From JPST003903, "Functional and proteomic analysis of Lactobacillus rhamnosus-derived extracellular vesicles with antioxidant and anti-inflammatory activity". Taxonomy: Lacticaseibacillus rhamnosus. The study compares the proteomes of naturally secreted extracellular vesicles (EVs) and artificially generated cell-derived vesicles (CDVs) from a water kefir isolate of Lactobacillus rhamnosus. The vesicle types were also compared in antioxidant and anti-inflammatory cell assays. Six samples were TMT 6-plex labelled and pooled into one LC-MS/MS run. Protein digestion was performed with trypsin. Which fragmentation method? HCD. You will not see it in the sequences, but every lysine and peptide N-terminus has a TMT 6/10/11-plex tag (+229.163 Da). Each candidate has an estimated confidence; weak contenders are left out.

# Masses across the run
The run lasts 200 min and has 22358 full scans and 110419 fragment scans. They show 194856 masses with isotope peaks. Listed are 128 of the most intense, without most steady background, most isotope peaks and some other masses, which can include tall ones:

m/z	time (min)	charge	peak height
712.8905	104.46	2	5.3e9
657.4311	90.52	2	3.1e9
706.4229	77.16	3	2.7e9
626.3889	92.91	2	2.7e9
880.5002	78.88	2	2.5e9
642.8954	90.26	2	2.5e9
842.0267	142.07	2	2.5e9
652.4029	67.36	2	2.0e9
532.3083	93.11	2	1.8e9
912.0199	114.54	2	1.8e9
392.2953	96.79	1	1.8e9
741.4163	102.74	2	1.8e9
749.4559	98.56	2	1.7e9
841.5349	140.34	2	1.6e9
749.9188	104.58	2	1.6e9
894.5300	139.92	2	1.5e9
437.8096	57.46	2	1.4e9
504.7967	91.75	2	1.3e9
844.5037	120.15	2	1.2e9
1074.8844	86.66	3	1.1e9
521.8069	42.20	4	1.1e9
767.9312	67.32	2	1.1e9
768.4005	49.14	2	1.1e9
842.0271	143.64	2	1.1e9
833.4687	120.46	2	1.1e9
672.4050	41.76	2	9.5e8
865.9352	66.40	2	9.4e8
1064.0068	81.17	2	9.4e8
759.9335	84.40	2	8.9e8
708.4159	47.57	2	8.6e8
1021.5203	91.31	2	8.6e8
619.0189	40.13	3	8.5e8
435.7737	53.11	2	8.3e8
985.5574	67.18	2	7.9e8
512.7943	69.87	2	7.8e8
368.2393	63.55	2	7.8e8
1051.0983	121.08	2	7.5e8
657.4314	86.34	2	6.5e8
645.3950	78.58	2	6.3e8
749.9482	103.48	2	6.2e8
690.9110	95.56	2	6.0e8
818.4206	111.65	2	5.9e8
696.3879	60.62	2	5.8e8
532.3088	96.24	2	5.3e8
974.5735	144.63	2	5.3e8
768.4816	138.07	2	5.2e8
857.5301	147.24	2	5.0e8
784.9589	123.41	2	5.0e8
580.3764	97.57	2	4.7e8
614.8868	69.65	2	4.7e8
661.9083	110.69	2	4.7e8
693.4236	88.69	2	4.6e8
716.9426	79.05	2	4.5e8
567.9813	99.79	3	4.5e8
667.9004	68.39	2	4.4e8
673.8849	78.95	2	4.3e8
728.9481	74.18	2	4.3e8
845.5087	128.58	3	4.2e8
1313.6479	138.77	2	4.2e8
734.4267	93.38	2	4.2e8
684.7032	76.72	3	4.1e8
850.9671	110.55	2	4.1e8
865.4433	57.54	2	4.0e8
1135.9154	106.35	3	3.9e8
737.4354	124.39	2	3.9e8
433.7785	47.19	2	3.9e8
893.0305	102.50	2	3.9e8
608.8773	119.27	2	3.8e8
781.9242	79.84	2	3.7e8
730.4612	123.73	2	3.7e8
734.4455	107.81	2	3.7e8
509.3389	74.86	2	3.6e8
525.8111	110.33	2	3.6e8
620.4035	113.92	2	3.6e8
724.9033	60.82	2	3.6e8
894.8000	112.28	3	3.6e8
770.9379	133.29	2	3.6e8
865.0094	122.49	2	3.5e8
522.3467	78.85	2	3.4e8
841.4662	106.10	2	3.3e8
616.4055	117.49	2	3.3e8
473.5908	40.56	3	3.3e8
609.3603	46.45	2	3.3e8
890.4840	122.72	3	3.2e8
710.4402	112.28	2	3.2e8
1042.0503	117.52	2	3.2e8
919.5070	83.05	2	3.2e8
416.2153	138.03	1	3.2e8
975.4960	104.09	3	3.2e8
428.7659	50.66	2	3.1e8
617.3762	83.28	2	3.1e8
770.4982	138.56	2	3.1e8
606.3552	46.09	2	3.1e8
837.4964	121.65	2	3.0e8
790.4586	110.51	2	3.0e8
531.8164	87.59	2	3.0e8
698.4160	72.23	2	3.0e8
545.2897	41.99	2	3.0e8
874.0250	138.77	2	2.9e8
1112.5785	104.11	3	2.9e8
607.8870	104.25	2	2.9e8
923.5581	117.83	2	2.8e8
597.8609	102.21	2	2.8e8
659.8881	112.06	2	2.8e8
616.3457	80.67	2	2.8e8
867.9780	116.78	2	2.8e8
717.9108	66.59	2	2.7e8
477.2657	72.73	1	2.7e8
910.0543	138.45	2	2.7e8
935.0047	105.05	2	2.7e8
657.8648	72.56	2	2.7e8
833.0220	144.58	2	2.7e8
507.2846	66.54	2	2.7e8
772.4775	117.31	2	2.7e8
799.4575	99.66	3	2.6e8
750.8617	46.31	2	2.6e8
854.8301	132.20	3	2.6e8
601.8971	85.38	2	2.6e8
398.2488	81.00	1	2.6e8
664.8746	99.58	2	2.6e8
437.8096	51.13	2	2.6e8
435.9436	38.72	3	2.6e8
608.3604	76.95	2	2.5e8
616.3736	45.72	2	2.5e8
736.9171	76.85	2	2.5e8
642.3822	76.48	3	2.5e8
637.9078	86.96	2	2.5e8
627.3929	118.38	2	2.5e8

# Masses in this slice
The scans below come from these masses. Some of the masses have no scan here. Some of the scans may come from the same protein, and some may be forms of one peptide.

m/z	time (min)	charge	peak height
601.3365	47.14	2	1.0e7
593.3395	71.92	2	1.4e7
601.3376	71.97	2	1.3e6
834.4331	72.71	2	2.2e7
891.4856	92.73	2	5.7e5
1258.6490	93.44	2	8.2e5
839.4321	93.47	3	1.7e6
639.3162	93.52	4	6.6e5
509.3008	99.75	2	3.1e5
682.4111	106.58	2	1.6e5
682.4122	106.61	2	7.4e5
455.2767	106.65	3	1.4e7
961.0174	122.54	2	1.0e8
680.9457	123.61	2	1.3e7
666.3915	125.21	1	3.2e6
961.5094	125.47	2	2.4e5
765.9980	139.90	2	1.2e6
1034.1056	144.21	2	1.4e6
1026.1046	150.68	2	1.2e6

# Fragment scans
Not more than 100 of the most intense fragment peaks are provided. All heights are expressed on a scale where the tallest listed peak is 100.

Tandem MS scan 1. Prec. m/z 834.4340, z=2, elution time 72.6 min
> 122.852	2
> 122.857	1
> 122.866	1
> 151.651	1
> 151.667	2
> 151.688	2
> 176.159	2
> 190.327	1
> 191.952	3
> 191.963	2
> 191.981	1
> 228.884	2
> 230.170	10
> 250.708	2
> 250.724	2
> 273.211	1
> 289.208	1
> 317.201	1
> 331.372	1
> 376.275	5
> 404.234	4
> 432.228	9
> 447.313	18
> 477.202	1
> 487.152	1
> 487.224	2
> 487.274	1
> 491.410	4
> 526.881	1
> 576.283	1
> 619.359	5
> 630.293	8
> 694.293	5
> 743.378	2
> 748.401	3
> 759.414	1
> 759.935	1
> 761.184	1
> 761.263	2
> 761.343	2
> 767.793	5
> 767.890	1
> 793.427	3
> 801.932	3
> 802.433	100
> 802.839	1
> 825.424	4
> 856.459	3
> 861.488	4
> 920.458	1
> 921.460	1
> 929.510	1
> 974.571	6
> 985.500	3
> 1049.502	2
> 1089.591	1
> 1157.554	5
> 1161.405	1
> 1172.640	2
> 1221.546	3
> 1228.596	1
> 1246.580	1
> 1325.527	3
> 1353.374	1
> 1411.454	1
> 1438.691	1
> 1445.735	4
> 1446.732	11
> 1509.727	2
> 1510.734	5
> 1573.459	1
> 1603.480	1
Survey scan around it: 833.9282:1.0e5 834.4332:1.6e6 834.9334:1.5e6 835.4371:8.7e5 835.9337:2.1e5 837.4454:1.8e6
Best match: SDM(ox)DIIEGDAK, 99%
From: Probable manganese-dependent inorganic pyrophosphatase (H0N82_04695, A0A853J2F6)
Labelled peaks: prec-CH4SO++ (802.433), y2+ (447.313), whole tag (230.170), b2+ (432.228), b4-CH4SO+ (630.293), y7+ (974.571), y4+ (619.359), b9-CH4SO+ (1157.554), y1+ (376.275), b4+ (694.293), prec-H2O++ (825.424), a2+ (404.234), y6+ (861.488), y5+ (748.401), b9+ (1221.546), b7-CH4SO+ (985.500), b6-CH4SO+ (856.459), y9-CH4SO+ (1172.640), b5-CH4SO+ (743.378), b7+ (1049.502), b1+ (317.201), b6+ M+1 (921.460), b6+ (920.458), y8+ (1089.591), a1+ (289.208), b10-CH4SO+ (1228.596)

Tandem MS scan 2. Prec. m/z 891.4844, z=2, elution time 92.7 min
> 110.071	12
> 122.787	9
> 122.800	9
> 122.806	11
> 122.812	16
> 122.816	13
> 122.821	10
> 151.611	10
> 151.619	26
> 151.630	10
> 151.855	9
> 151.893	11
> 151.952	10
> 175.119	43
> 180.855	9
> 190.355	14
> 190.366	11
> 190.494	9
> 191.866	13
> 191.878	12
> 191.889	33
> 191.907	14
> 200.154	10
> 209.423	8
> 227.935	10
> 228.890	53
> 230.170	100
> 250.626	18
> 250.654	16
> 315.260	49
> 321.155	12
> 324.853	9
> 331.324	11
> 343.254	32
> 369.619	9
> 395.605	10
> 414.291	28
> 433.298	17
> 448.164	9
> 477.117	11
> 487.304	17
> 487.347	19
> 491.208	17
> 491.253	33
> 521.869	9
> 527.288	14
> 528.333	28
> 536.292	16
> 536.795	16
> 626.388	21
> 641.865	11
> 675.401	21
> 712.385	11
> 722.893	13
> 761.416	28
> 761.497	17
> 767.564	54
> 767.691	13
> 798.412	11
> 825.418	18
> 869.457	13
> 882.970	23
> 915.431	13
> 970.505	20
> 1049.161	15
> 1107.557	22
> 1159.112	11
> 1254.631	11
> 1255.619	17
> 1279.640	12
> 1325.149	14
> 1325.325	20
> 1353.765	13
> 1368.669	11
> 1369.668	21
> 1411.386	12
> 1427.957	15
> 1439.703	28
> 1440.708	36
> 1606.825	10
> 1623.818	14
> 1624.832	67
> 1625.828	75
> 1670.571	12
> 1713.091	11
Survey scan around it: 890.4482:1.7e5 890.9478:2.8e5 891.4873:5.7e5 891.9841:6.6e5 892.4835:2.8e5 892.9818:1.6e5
Best match: IANFHTASPLYYR, 99%
From: Probable manganese-dependent inorganic pyrophosphatase (H0N82_04695, A0A853J2F6)
Labelled peaks: whole tag (230.170), a1+ (315.260), y1+ (175.119), y12+ M+1 (1440.708), b1+ (343.254), b2+ (414.291), y12+ (1439.703), b3+ (528.333), prec-NH3++ (882.970), y9+ (1107.557), b4+ (675.401), y8+ (970.505), b8++ M+1 (536.795), b8++ (536.292), b8-H2O++ (527.288), y7+ (869.457), b11++ (722.893), immonium H (110.071), y2-NH3+ (321.155), y6+ (798.412), y11+ (1368.669), y10+ (1254.631)

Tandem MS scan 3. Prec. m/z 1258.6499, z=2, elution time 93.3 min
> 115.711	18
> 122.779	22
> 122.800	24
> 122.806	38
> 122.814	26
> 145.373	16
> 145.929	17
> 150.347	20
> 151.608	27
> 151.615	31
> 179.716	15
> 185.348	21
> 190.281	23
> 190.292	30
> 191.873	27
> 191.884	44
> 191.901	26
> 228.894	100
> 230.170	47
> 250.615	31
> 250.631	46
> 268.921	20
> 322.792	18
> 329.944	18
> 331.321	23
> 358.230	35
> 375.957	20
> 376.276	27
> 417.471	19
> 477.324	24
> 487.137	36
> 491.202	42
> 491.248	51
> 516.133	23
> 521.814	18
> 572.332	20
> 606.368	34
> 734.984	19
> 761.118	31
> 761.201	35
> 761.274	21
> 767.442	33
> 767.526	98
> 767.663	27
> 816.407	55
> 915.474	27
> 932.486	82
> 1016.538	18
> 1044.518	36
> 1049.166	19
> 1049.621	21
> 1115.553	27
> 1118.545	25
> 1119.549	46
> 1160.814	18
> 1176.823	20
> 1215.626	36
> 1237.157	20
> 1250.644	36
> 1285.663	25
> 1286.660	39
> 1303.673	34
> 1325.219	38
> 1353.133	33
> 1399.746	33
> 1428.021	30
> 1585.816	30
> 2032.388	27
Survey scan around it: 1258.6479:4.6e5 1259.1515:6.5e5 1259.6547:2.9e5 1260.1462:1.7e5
Best match: QAGNTDVEAVALGEPNDETK, 99%
From: Probable manganese-dependent inorganic pyrophosphatase (H0N82_04695, A0A853J2F6)
Labelled peaks: y6+ (932.486), b6+ (816.407), whole tag (230.170), b8+ (1044.518), b1+ (358.230), y3+ (606.368), b7+ (915.474), b9+ (1115.553), y1+ (376.276), y8+ (1118.545), b11+ (1285.663), y2+ (477.324)

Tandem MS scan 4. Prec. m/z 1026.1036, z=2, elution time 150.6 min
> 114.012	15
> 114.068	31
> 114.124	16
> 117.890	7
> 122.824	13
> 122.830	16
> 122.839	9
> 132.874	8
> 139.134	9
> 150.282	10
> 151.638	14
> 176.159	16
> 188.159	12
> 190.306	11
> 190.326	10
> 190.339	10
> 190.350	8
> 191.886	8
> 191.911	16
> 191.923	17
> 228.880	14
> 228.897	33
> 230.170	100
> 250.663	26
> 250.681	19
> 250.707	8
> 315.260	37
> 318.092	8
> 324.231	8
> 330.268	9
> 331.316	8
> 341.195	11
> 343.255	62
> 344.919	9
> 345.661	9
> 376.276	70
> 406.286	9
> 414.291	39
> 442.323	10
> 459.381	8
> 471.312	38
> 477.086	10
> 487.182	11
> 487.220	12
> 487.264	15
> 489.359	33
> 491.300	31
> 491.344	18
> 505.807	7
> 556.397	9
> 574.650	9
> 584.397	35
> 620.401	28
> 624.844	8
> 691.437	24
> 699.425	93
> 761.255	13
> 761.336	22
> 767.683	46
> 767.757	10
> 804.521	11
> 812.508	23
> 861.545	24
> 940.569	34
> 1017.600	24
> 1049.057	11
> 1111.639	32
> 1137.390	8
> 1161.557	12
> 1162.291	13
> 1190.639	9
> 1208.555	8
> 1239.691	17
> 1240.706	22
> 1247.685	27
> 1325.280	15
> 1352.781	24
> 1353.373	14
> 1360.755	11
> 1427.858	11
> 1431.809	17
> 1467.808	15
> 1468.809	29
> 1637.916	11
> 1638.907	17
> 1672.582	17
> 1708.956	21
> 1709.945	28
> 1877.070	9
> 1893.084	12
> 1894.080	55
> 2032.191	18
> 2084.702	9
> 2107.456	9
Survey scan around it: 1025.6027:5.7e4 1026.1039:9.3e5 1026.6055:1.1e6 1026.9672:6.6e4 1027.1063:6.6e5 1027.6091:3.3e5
Best match: IAGIDLQSYGLAMLK, 99%
From: Probable manganese-dependent inorganic pyrophosphatase (H0N82_04695, A0A853J2F6)
Labelled peaks: whole tag (230.170), b5+ (699.425), y1+ (376.276), b1+ (343.255), b2+ (414.291), b3+ (471.312), a1+ (315.260), b4+ (584.397), b7+ (940.569), y2+ (489.359), y8+ (1111.639), y3+ (620.401), y14+ M+1 (1709.945), b10+ (1247.685), y4+ (691.437), y6+ (861.545), y10+ (1352.781), b6+ (812.508), y14+ (1708.956), b12+ (1431.809), y13+ M+1 (1638.907), y9+ (1239.691), y11+ (1467.808), y5+ (804.521), y13+ (1637.916)

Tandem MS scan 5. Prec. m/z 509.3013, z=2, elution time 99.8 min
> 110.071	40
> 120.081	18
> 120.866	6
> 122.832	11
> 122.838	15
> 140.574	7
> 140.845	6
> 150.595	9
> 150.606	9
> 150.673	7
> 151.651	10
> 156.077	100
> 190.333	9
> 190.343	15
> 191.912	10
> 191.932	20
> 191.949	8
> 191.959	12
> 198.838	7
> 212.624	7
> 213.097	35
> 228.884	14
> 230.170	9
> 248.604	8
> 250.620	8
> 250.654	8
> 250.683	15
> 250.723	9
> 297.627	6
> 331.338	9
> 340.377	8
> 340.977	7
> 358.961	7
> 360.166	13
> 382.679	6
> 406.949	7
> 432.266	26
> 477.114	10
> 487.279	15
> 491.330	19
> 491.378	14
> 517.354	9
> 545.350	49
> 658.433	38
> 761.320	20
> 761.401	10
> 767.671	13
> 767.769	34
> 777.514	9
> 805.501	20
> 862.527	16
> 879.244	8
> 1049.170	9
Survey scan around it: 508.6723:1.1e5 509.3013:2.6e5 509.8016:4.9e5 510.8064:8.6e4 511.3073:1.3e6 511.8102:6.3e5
Best match: TTLIFGH, 95%
From: Probable manganese-dependent inorganic pyrophosphatase (H0N82_04695, A0A853J2F6)
Labelled peaks: y1+ (156.077), b3+ (545.350), immonium H (110.071), b4+ (658.433), y2+ (213.097), b2+ (432.266), b5+ (805.501), immonium F (120.081), b6+ (862.527), y3+ (360.166), whole tag (230.170), a3+ (517.354)

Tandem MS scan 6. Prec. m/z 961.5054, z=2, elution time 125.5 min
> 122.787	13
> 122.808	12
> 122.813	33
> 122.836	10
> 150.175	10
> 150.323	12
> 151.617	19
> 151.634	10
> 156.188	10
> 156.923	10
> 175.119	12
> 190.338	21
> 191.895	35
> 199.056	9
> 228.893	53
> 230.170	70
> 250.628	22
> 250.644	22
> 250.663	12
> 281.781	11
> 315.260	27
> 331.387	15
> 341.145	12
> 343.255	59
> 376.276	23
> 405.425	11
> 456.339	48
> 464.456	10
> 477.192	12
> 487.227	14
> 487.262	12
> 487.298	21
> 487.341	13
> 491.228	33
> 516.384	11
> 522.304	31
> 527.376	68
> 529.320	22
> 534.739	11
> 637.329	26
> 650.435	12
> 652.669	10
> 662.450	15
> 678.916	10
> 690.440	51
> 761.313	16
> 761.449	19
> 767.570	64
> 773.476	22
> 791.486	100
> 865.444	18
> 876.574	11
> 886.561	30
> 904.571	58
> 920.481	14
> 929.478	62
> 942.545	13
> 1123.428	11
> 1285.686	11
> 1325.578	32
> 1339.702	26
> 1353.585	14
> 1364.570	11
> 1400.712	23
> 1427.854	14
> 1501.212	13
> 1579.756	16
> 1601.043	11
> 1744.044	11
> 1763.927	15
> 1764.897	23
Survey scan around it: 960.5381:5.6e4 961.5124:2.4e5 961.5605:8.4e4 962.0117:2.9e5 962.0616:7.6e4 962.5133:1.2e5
Best match: IGQ(deam)VNTVDLDDIYAR, 95%
From: Probable manganese-dependent inorganic pyrophosphatase (H0N82_04695, A0A853J2F6)
Labelled peaks: whole tag (230.170), b1+ (343.255), y4+ (522.304), a1+ (315.260), y5+ (637.329), b11+ (1400.712), b3+ (529.320), y7+ (865.444), y14+ (1579.756), b7+ (942.545), y1+ (175.119), b10+ (1285.686)

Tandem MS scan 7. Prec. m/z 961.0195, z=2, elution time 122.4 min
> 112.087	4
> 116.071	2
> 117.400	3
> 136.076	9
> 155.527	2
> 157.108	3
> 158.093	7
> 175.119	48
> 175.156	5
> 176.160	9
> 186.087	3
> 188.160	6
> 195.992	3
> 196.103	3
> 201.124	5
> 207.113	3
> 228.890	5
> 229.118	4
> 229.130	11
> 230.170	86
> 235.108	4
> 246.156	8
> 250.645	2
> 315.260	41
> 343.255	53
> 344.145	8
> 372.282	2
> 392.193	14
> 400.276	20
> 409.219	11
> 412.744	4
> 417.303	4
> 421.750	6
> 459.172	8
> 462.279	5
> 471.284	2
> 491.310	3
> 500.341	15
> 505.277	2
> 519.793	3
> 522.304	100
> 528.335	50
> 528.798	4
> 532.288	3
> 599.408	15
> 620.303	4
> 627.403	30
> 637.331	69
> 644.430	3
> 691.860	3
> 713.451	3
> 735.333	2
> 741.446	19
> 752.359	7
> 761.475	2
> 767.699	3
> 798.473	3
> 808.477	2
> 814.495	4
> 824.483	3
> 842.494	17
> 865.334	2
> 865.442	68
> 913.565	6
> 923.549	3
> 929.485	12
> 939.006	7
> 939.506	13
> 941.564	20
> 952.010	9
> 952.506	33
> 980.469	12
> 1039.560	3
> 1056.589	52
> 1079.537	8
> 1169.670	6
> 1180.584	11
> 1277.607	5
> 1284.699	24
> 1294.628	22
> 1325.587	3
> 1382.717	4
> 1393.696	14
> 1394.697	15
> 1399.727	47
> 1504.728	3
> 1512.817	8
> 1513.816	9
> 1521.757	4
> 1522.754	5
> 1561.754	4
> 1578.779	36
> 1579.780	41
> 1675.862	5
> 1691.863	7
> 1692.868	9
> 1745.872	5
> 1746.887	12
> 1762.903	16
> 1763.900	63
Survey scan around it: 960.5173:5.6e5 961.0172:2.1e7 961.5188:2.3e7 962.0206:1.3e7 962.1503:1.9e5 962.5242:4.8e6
Against scan 6, this peptide measures about 0.97 Da lighter. The peaks in common include that scan's b1+, y1+, y4+, y5+ and y7+. Moved by the same mass: that scan's b3+ to 528.335, b7+ to 941.564, b10+ to 1284.699, b11+ to 1399.727, y14+ to 1578.779.
Best match: IGQVNTVDLDDIYAR, 99%
From: Probable manganese-dependent inorganic pyrophosphatase (H0N82_04695, A0A853J2F6)
Labelled peaks: y4+ (522.304), whole tag (230.170), y5+ (637.331), y7+ (865.442), b1+ (343.255), b8+ (1056.589), b3+ (528.335), y1+ (175.119), b11+ (1399.727), a1+ (315.260), y14+ M+1 (1579.780), y14+ (1578.779), prec-NH3++ (952.506), b4+ (627.403), b10+ (1284.699), y11+ (1294.628), b7+ (941.564), b2+ (400.276), b5+ (741.446), b6+ (842.494), a3+ (500.341), a4+ (599.408), y12+ M+1 (1394.697), y3-NH3+ (392.193), y12+ (1393.696), y8+ (980.469), y10+ (1180.584), y3+ (409.219), y2-NH3+ (229.130), immonium Y (136.076), prec-H2O++ (952.010), b12+ M+1 (1513.816), b12+ (1512.817), y2+ (246.156), internal-DLDD (459.172), y9+ (1079.537), internal-DLD (344.145), y6+ (752.359), y1-NH3+ (158.093), a7+ (913.565), b9+ (1169.670), internal-TV (201.124), y13+ M+1 (1522.754), y11-NH3+ (1277.607), b13+ (1675.862), y13+ (1521.757), immonium R-NH3 (112.087), internal-YA (235.108), a6+ (814.495), y14-NH3+ (1561.754), y5-NH3+ (620.303), internal-DL (229.118), internal-GQ (186.087), b6-H2O+ (824.483), b7-H2O+ (923.549), y13-NH3+ (1504.728), internal-YA-CO (207.113), b8-NH3+ (1039.560), a5+ (713.451), y1-H2O+ (157.108), a2+ (372.282), y4-NH3+ (505.277), y6-NH3+ (735.333)

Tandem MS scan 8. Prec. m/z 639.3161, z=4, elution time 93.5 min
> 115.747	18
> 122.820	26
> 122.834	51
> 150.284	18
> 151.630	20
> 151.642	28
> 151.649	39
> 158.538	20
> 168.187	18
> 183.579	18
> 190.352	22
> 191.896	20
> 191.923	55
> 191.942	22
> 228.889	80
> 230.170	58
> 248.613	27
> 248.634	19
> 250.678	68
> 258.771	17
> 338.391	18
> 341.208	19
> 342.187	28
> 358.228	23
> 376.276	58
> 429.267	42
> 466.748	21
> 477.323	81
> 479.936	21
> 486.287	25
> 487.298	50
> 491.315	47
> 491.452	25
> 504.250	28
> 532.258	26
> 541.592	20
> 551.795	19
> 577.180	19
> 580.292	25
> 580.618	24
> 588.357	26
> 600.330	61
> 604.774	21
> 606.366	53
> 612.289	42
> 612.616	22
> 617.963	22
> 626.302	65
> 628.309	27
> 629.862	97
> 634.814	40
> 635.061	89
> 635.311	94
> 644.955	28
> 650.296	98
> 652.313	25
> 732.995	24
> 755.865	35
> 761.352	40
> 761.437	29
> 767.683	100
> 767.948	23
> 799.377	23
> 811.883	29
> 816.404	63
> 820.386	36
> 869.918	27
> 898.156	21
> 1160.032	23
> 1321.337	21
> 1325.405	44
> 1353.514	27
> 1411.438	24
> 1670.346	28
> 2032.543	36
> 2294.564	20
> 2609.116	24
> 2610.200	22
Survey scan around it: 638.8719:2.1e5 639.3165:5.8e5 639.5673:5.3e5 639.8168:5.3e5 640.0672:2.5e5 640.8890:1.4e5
Against scan 3, this peptide measures about 37.95 Da heavier. The peaks in common include that scan's b1+, b6+, y1+, y2+ and y3+.
Best match: QAGNTDVEAVALGEPNDETK, carrying a potassium ion in place of a proton (+37.956 Da) at an undetermined site, 90%
From: Probable manganese-dependent inorganic pyrophosphatase (H0N82_04695, A0A853J2F6)
Labelled peaks: prec-NH3++++ M+1 (635.311), prec-NH3++++ (635.061), y2+ (477.323), b6+ (816.404), b4+ (600.330), y1+ (376.276), whole tag (230.170), y3+ (606.366), b2+ (429.267), prec-H2O++++ (634.814), y13++ (820.386), y12++ (755.865), y13-NH3++ (811.883), y3-H2O+ (588.357), b3+ (486.287), b1+ (358.228), b6-NH3+ (799.377), y6++ (466.748)

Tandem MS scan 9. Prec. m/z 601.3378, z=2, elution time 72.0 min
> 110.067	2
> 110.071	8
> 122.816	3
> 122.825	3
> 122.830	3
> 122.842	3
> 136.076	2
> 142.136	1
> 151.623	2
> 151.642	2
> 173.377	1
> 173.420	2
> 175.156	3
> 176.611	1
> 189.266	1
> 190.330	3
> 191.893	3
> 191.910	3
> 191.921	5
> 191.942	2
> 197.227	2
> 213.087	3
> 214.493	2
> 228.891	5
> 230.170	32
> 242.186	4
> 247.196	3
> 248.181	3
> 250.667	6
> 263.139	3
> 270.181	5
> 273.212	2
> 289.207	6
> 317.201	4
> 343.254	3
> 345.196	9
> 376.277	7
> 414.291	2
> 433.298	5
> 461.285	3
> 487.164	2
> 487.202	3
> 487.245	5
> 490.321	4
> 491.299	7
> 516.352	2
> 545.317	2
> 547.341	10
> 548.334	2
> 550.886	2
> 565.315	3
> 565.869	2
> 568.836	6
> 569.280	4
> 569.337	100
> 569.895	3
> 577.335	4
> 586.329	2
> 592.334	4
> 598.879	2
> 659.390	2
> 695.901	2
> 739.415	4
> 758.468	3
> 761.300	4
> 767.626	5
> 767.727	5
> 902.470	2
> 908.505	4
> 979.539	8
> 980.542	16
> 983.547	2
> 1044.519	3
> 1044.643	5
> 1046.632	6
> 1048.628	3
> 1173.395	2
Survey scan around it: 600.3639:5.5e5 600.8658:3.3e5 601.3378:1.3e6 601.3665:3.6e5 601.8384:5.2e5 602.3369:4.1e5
Best match: SFTM(ox)GGK, 90%
From: Probable manganese-dependent inorganic pyrophosphatase (H0N82_04695, A0A853J2F6)
Labelled peaks: prec-CH4SO++ (569.337), whole tag (230.170), y1+ (376.277), a1+ (289.207), y2+ (433.298), y3+ (490.321), prec-H2O++ (592.334), b1+ (317.201), b3+ (565.315)

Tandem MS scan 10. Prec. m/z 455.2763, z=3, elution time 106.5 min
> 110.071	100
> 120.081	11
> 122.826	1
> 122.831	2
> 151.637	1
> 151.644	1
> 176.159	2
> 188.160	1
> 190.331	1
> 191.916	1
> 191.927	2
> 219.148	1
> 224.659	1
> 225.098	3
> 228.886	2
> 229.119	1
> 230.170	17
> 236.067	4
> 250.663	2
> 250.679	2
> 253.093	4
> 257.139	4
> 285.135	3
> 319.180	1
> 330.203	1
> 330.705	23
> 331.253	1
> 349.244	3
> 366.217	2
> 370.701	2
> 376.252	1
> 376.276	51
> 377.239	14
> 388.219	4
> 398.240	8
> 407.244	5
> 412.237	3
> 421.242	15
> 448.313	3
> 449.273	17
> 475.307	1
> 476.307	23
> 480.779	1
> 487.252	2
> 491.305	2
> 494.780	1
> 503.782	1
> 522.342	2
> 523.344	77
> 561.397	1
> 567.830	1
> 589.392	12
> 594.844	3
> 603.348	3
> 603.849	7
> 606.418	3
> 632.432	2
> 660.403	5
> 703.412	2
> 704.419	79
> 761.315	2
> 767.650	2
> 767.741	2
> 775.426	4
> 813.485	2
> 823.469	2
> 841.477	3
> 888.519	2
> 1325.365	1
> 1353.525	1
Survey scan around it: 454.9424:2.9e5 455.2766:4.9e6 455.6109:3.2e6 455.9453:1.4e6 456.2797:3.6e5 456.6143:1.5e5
Best match: FVLDHFK, 99%
From: Probable manganese-dependent inorganic pyrophosphatase (H0N82_04695, A0A853J2F6)
Labelled peaks: immonium H (110.071), b4+ (704.419), y2+ (523.344), y1+ (376.276), b2+ (476.307), y3++ (330.705), prec-H2O+++ (449.273), whole tag (230.170), b5++ (421.242), b1+ (377.239), b3+ (589.392), immonium F (120.081), y3+ (660.403), y4+ (775.426), internal-HF-CO (257.139), y4++ (388.219), internal-DH (253.093), internal-DH-CO (225.098), a2+ (448.313), b5+ (841.477), b5-H2O++ (412.237), internal-HF (285.135), a1+ (349.244), b5-H2O+ (823.469), a5+ (813.485), y5+ (888.519), a3+ (561.397), internal-LD (229.119), b6++ (494.780)

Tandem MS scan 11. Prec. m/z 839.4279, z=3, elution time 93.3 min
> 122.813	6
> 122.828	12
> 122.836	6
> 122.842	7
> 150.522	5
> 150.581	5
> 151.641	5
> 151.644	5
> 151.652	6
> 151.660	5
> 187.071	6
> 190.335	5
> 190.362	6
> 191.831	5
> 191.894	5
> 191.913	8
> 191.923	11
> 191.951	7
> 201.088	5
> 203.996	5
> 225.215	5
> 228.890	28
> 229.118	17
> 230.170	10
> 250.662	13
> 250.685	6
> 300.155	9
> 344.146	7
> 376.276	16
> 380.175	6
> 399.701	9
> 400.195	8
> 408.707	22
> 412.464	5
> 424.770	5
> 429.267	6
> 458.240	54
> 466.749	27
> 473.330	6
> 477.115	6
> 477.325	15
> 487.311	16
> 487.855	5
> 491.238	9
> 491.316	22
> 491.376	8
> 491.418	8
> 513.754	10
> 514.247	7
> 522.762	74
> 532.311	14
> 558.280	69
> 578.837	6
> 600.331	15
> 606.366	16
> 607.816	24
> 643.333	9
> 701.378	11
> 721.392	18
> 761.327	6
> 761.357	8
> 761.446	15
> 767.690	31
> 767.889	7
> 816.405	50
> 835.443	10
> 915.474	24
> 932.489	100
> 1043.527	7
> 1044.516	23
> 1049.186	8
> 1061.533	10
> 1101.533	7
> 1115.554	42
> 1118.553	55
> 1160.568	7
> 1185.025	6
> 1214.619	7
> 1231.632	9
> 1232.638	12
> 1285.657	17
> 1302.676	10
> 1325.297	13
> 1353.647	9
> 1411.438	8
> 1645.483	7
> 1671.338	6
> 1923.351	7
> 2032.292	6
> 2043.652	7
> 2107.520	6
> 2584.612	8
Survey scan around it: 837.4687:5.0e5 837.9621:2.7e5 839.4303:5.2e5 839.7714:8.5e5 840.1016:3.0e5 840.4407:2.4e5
The same neutral mass as scan 3, in a different charge state and at about the same time. Shared peaks include scan 3's b8+, b9+, b11+, y1+, y2+, y3+, y6+ and y8+.
Best match: QAGNTDVEAVALGEPNDETK, 90%
From: Probable manganese-dependent inorganic pyrophosphatase (H0N82_04695, A0A853J2F6)
Labelled peaks: y6+ (932.489), y7-NH3++ (522.762), y8+ (1118.553), y6-NH3++ (458.240), b6+ (816.405), b9+ (1115.554), y6++ (466.749), b7+ (915.474), b8+ (1044.516), y4+ (721.392), internal-VE (229.118), b11+ (1285.657), y3+ (606.366), y1+ (376.276), b4+ (600.331), y2+ (477.325), y9+ M+1 (1232.638), b5+ (701.378), y10+ (1302.676), y7+ (1061.533), whole tag (230.170), y5+ (835.443), y10-NH3++ (643.333), y9+ (1231.632), internal-VEA (300.155), y7-H2O+ (1043.527), b10+ (1214.619), y8-NH3+ (1101.533), internal-DVE (344.146), internal-GE (187.071), b2+ (429.267), internal-EA (201.088)

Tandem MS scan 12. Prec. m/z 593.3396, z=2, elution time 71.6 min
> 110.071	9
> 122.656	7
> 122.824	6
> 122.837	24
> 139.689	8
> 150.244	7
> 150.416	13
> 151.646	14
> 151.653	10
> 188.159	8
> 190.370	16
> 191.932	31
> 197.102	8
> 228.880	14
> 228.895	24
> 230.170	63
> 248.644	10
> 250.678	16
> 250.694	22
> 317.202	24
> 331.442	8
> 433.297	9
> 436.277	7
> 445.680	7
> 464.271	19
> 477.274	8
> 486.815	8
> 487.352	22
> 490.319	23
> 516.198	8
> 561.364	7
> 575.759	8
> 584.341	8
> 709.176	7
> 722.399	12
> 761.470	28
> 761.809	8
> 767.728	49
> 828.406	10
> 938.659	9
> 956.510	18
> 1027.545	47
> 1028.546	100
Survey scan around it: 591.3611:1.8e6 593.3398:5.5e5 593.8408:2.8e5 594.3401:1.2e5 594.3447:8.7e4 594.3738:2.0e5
Relative to scan 9, this peptide measures about 16.00 Da lighter. The peaks in common include scan 9's b1+, y2+ and y3+.
Best match: SFTMGGK, 90%
From: Probable manganese-dependent inorganic pyrophosphatase (H0N82_04695, A0A853J2F6)
Labelled peaks: whole tag (230.170), b1+ (317.202), y3+ (490.319), b2+ (464.271), y2+ (433.297), a2+ (436.277)

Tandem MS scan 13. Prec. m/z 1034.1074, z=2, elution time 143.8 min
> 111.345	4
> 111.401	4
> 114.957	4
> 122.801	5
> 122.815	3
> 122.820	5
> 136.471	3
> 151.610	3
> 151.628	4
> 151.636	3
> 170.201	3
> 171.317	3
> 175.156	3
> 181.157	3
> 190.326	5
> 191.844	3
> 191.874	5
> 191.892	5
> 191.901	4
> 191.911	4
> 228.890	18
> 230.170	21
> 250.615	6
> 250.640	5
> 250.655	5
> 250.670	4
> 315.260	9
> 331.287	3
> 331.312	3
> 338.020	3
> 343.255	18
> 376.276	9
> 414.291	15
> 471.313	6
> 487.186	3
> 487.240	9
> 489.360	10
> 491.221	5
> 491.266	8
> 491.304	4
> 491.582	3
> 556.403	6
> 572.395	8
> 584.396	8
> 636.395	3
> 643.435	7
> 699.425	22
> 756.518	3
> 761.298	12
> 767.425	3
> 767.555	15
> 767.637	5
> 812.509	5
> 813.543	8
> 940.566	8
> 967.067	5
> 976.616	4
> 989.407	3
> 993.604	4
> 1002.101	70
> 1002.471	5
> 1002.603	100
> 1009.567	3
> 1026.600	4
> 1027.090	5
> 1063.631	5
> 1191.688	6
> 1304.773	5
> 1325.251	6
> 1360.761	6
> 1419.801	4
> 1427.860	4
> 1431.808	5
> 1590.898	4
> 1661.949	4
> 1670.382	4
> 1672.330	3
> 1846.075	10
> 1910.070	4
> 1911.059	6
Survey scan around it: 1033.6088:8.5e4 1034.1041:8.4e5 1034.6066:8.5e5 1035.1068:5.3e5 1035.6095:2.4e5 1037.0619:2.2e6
Compared with scan 4, the neutral mass is about 16.01 Da heavier. Shared peaks include that scan's b3+, b4+, b5+, b6+, b7+, b12+, y1+ and y2+. Shifted by that mass: that scan's y3+ to 636.395.
Best match: IAGIDLQSYGLAM(ox)LK, 99%
From: Probable manganese-dependent inorganic pyrophosphatase (H0N82_04695, A0A853J2F6)
Labelled peaks: prec-CH4SO++ M+1 (1002.603), prec-CH4SO++ (1002.101), b5+ (699.425), whole tag (230.170), b1+ (343.255), b2+ (414.291), y2+ (489.360), y1+ (376.276), a1+ (315.260), y6-CH4SO+ (813.543), b7+ (940.566), b4+ (584.396), y3-CH4SO+ (572.395), y4-CH4SO+ (643.435), b11+ (1360.761), y9-CH4SO+ (1191.688), a4+ (556.403), b3+ (471.313), b6+ (812.509), y10-CH4SO+ (1304.773), b12+ (1431.808), y8-CH4SO+ (1063.631), y11-CH4SO+ (1419.801), y3+ (636.395), y5-CH4SO+ (756.518)

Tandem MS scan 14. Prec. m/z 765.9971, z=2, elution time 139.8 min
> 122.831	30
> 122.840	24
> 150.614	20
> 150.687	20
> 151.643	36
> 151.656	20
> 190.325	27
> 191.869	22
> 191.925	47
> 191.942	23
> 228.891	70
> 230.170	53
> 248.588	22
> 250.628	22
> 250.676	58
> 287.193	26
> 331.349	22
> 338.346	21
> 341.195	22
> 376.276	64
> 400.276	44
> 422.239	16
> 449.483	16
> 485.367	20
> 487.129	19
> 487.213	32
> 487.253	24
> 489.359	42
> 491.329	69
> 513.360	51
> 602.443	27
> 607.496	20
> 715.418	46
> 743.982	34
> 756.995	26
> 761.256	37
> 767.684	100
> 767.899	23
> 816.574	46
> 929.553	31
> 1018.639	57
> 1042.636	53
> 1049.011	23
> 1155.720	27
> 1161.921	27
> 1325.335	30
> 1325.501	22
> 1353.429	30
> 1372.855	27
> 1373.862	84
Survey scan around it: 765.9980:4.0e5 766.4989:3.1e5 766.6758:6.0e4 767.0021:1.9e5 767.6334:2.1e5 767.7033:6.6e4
Best match: GLISDTLLLK, 99%
From: Probable manganese-dependent inorganic pyrophosphatase (H0N82_04695, A0A853J2F6)
Labelled peaks: y1+ (376.276), y7+ (1018.639), whole tag (230.170), b8+ (1042.636), b3+ (513.360), b5+ (715.418), y5+ (816.574), b2+ (400.276), y2+ (489.359), b7+ (929.553), b9+ (1155.720), y3+ (602.443), prec-H2O++ (756.995), b1+ (287.193), a3+ (485.367)

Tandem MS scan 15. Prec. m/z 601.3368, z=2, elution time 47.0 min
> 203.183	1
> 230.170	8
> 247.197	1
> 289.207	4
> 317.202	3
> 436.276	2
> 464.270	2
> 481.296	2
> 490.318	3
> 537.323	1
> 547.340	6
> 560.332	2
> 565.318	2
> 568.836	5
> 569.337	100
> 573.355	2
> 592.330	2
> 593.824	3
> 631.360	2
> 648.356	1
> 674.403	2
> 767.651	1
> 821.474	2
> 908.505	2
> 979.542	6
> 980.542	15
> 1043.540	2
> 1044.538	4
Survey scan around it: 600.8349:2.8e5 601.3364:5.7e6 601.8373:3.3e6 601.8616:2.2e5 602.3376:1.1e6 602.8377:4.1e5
Same precursor as scan 9, but 25 min earlier. Shared peaks include that scan's b1+, b3+ and y3+.
Best match: SFTM(ox)GGK, 90%
From: Probable manganese-dependent inorganic pyrophosphatase (H0N82_04695, A0A853J2F6)
Labelled peaks: prec-CH4SO++ (569.337), whole tag (230.170), a1+ (289.207), b1+ (317.202), y3+ (490.318), y4-CH4SO+ (573.355), y5-CH4SO+ (674.403), b2+ (464.270), b3+ (565.318), a2+ (436.276), prec-H2O++ (592.330), y6-CH4SO+ (821.474), a3+ (537.323), b4-CH4SO+ (648.356)

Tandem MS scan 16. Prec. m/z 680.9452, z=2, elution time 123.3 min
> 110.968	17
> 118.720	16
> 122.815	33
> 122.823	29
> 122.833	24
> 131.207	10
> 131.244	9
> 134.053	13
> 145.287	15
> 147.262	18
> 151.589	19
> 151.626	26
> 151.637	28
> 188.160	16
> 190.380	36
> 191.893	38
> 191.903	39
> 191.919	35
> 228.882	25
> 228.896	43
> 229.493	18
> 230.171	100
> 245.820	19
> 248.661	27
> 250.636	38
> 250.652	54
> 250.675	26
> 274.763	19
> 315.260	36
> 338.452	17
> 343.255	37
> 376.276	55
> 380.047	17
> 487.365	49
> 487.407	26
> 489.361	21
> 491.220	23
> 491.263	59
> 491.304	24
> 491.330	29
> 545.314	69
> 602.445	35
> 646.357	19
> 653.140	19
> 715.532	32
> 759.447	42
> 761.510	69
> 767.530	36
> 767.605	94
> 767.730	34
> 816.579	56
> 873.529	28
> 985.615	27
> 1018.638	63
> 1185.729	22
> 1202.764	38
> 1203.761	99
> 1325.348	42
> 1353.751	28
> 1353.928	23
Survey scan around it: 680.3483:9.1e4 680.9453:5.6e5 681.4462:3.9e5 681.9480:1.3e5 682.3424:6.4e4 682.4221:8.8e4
Compared with scan 14, the neutral mass is about 170.10 Da lighter. Shared peaks include scan 14's y1+, y2+, y3+, y5+ and y7+. Shifted by that mass: that scan's b3+ to 343.255 (b1+ here), b5+ to 545.314 (b3+ here), b7+ to 759.447 (b5+ here), b9+ to 985.615 (b7+ here).
Best match: ISDTLLLK, 99%
From: Probable manganese-dependent inorganic pyrophosphatase (H0N82_04695, A0A853J2F6)
Labelled peaks: whole tag (230.171), b3+ (545.314), y7+ (1018.638), y5+ (816.579), y1+ (376.276), b5+ (759.447), b1+ (343.255), a1+ (315.260), y3+ (602.445), y4+ (715.532), b7+ (985.615), y2+ (489.361), b4+ (646.357)

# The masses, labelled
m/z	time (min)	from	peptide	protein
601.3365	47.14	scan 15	SFTM(ox)GGK	Probable manganese-dependent inorganic pyrophosphatase (A0A853J2F6)
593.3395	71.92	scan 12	SFTMGGK	Probable manganese-dependent inorganic pyrophosphatase (A0A853J2F6)
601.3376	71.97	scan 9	SFTM(ox)GGK	Probable manganese-dependent inorganic pyrophosphatase (A0A853J2F6)
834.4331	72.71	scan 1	SDM(ox)DIIEGDAK	Probable manganese-dependent inorganic pyrophosphatase (A0A853J2F6)
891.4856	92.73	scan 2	IANFHTASPLYYR	Probable manganese-dependent inorganic pyrophosphatase (A0A853J2F6)
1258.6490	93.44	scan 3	QAGNTDVEAVALGEPNDETK	Probable manganese-dependent inorganic pyrophosphatase (A0A853J2F6)
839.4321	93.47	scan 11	QAGNTDVEAVALGEPNDETK	Probable manganese-dependent inorganic pyrophosphatase (A0A853J2F6)
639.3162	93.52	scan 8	QAGNTDVEAVALGEPNDETK, carrying a potassium ion in place of a proton (+37.956 Da) at an undetermined site	Probable manganese-dependent inorganic pyrophosphatase (A0A853J2F6)
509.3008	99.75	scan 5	TTLIFGH	Probable manganese-dependent inorganic pyrophosphatase (A0A853J2F6)
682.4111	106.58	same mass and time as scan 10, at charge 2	FVLDHFK	Probable manganese-dependent inorganic pyrophosphatase (A0A853J2F6)
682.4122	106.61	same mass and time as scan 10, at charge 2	FVLDHFK	Probable manganese-dependent inorganic pyrophosphatase (A0A853J2F6)
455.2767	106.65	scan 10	FVLDHFK	Probable manganese-dependent inorganic pyrophosphatase (A0A853J2F6)
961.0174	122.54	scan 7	IGQVNTVDLDDIYAR	Probable manganese-dependent inorganic pyrophosphatase (A0A853J2F6)
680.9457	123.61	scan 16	ISDTLLLK	Probable manganese-dependent inorganic pyrophosphatase (A0A853J2F6)
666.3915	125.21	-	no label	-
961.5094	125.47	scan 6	IGQ(deam)VNTVDLDDIYAR	Probable manganese-dependent inorganic pyrophosphatase (A0A853J2F6)
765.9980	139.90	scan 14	GLISDTLLLK	Probable manganese-dependent inorganic pyrophosphatase (A0A853J2F6)
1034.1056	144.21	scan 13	IAGIDLQSYGLAM(ox)LK	Probable manganese-dependent inorganic pyrophosphatase (A0A853J2F6)
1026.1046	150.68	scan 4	IAGIDLQSYGLAMLK	Probable manganese-dependent inorganic pyrophosphatase (A0A853J2F6)

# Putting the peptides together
- Scans 1, 2, 3, 4, 5, 6, 7, 8, 9, 10, 11, 12, 13, 14, 15 and 16: 10 peptides of Probable manganese-dependent inorganic pyrophosphatase (H0N82_04695, A0A853J2F6). These scans cover residues 2-8, 28-54, 100-112, 145-154, 172-186, 195-212 and 216-230 of its 310 residues.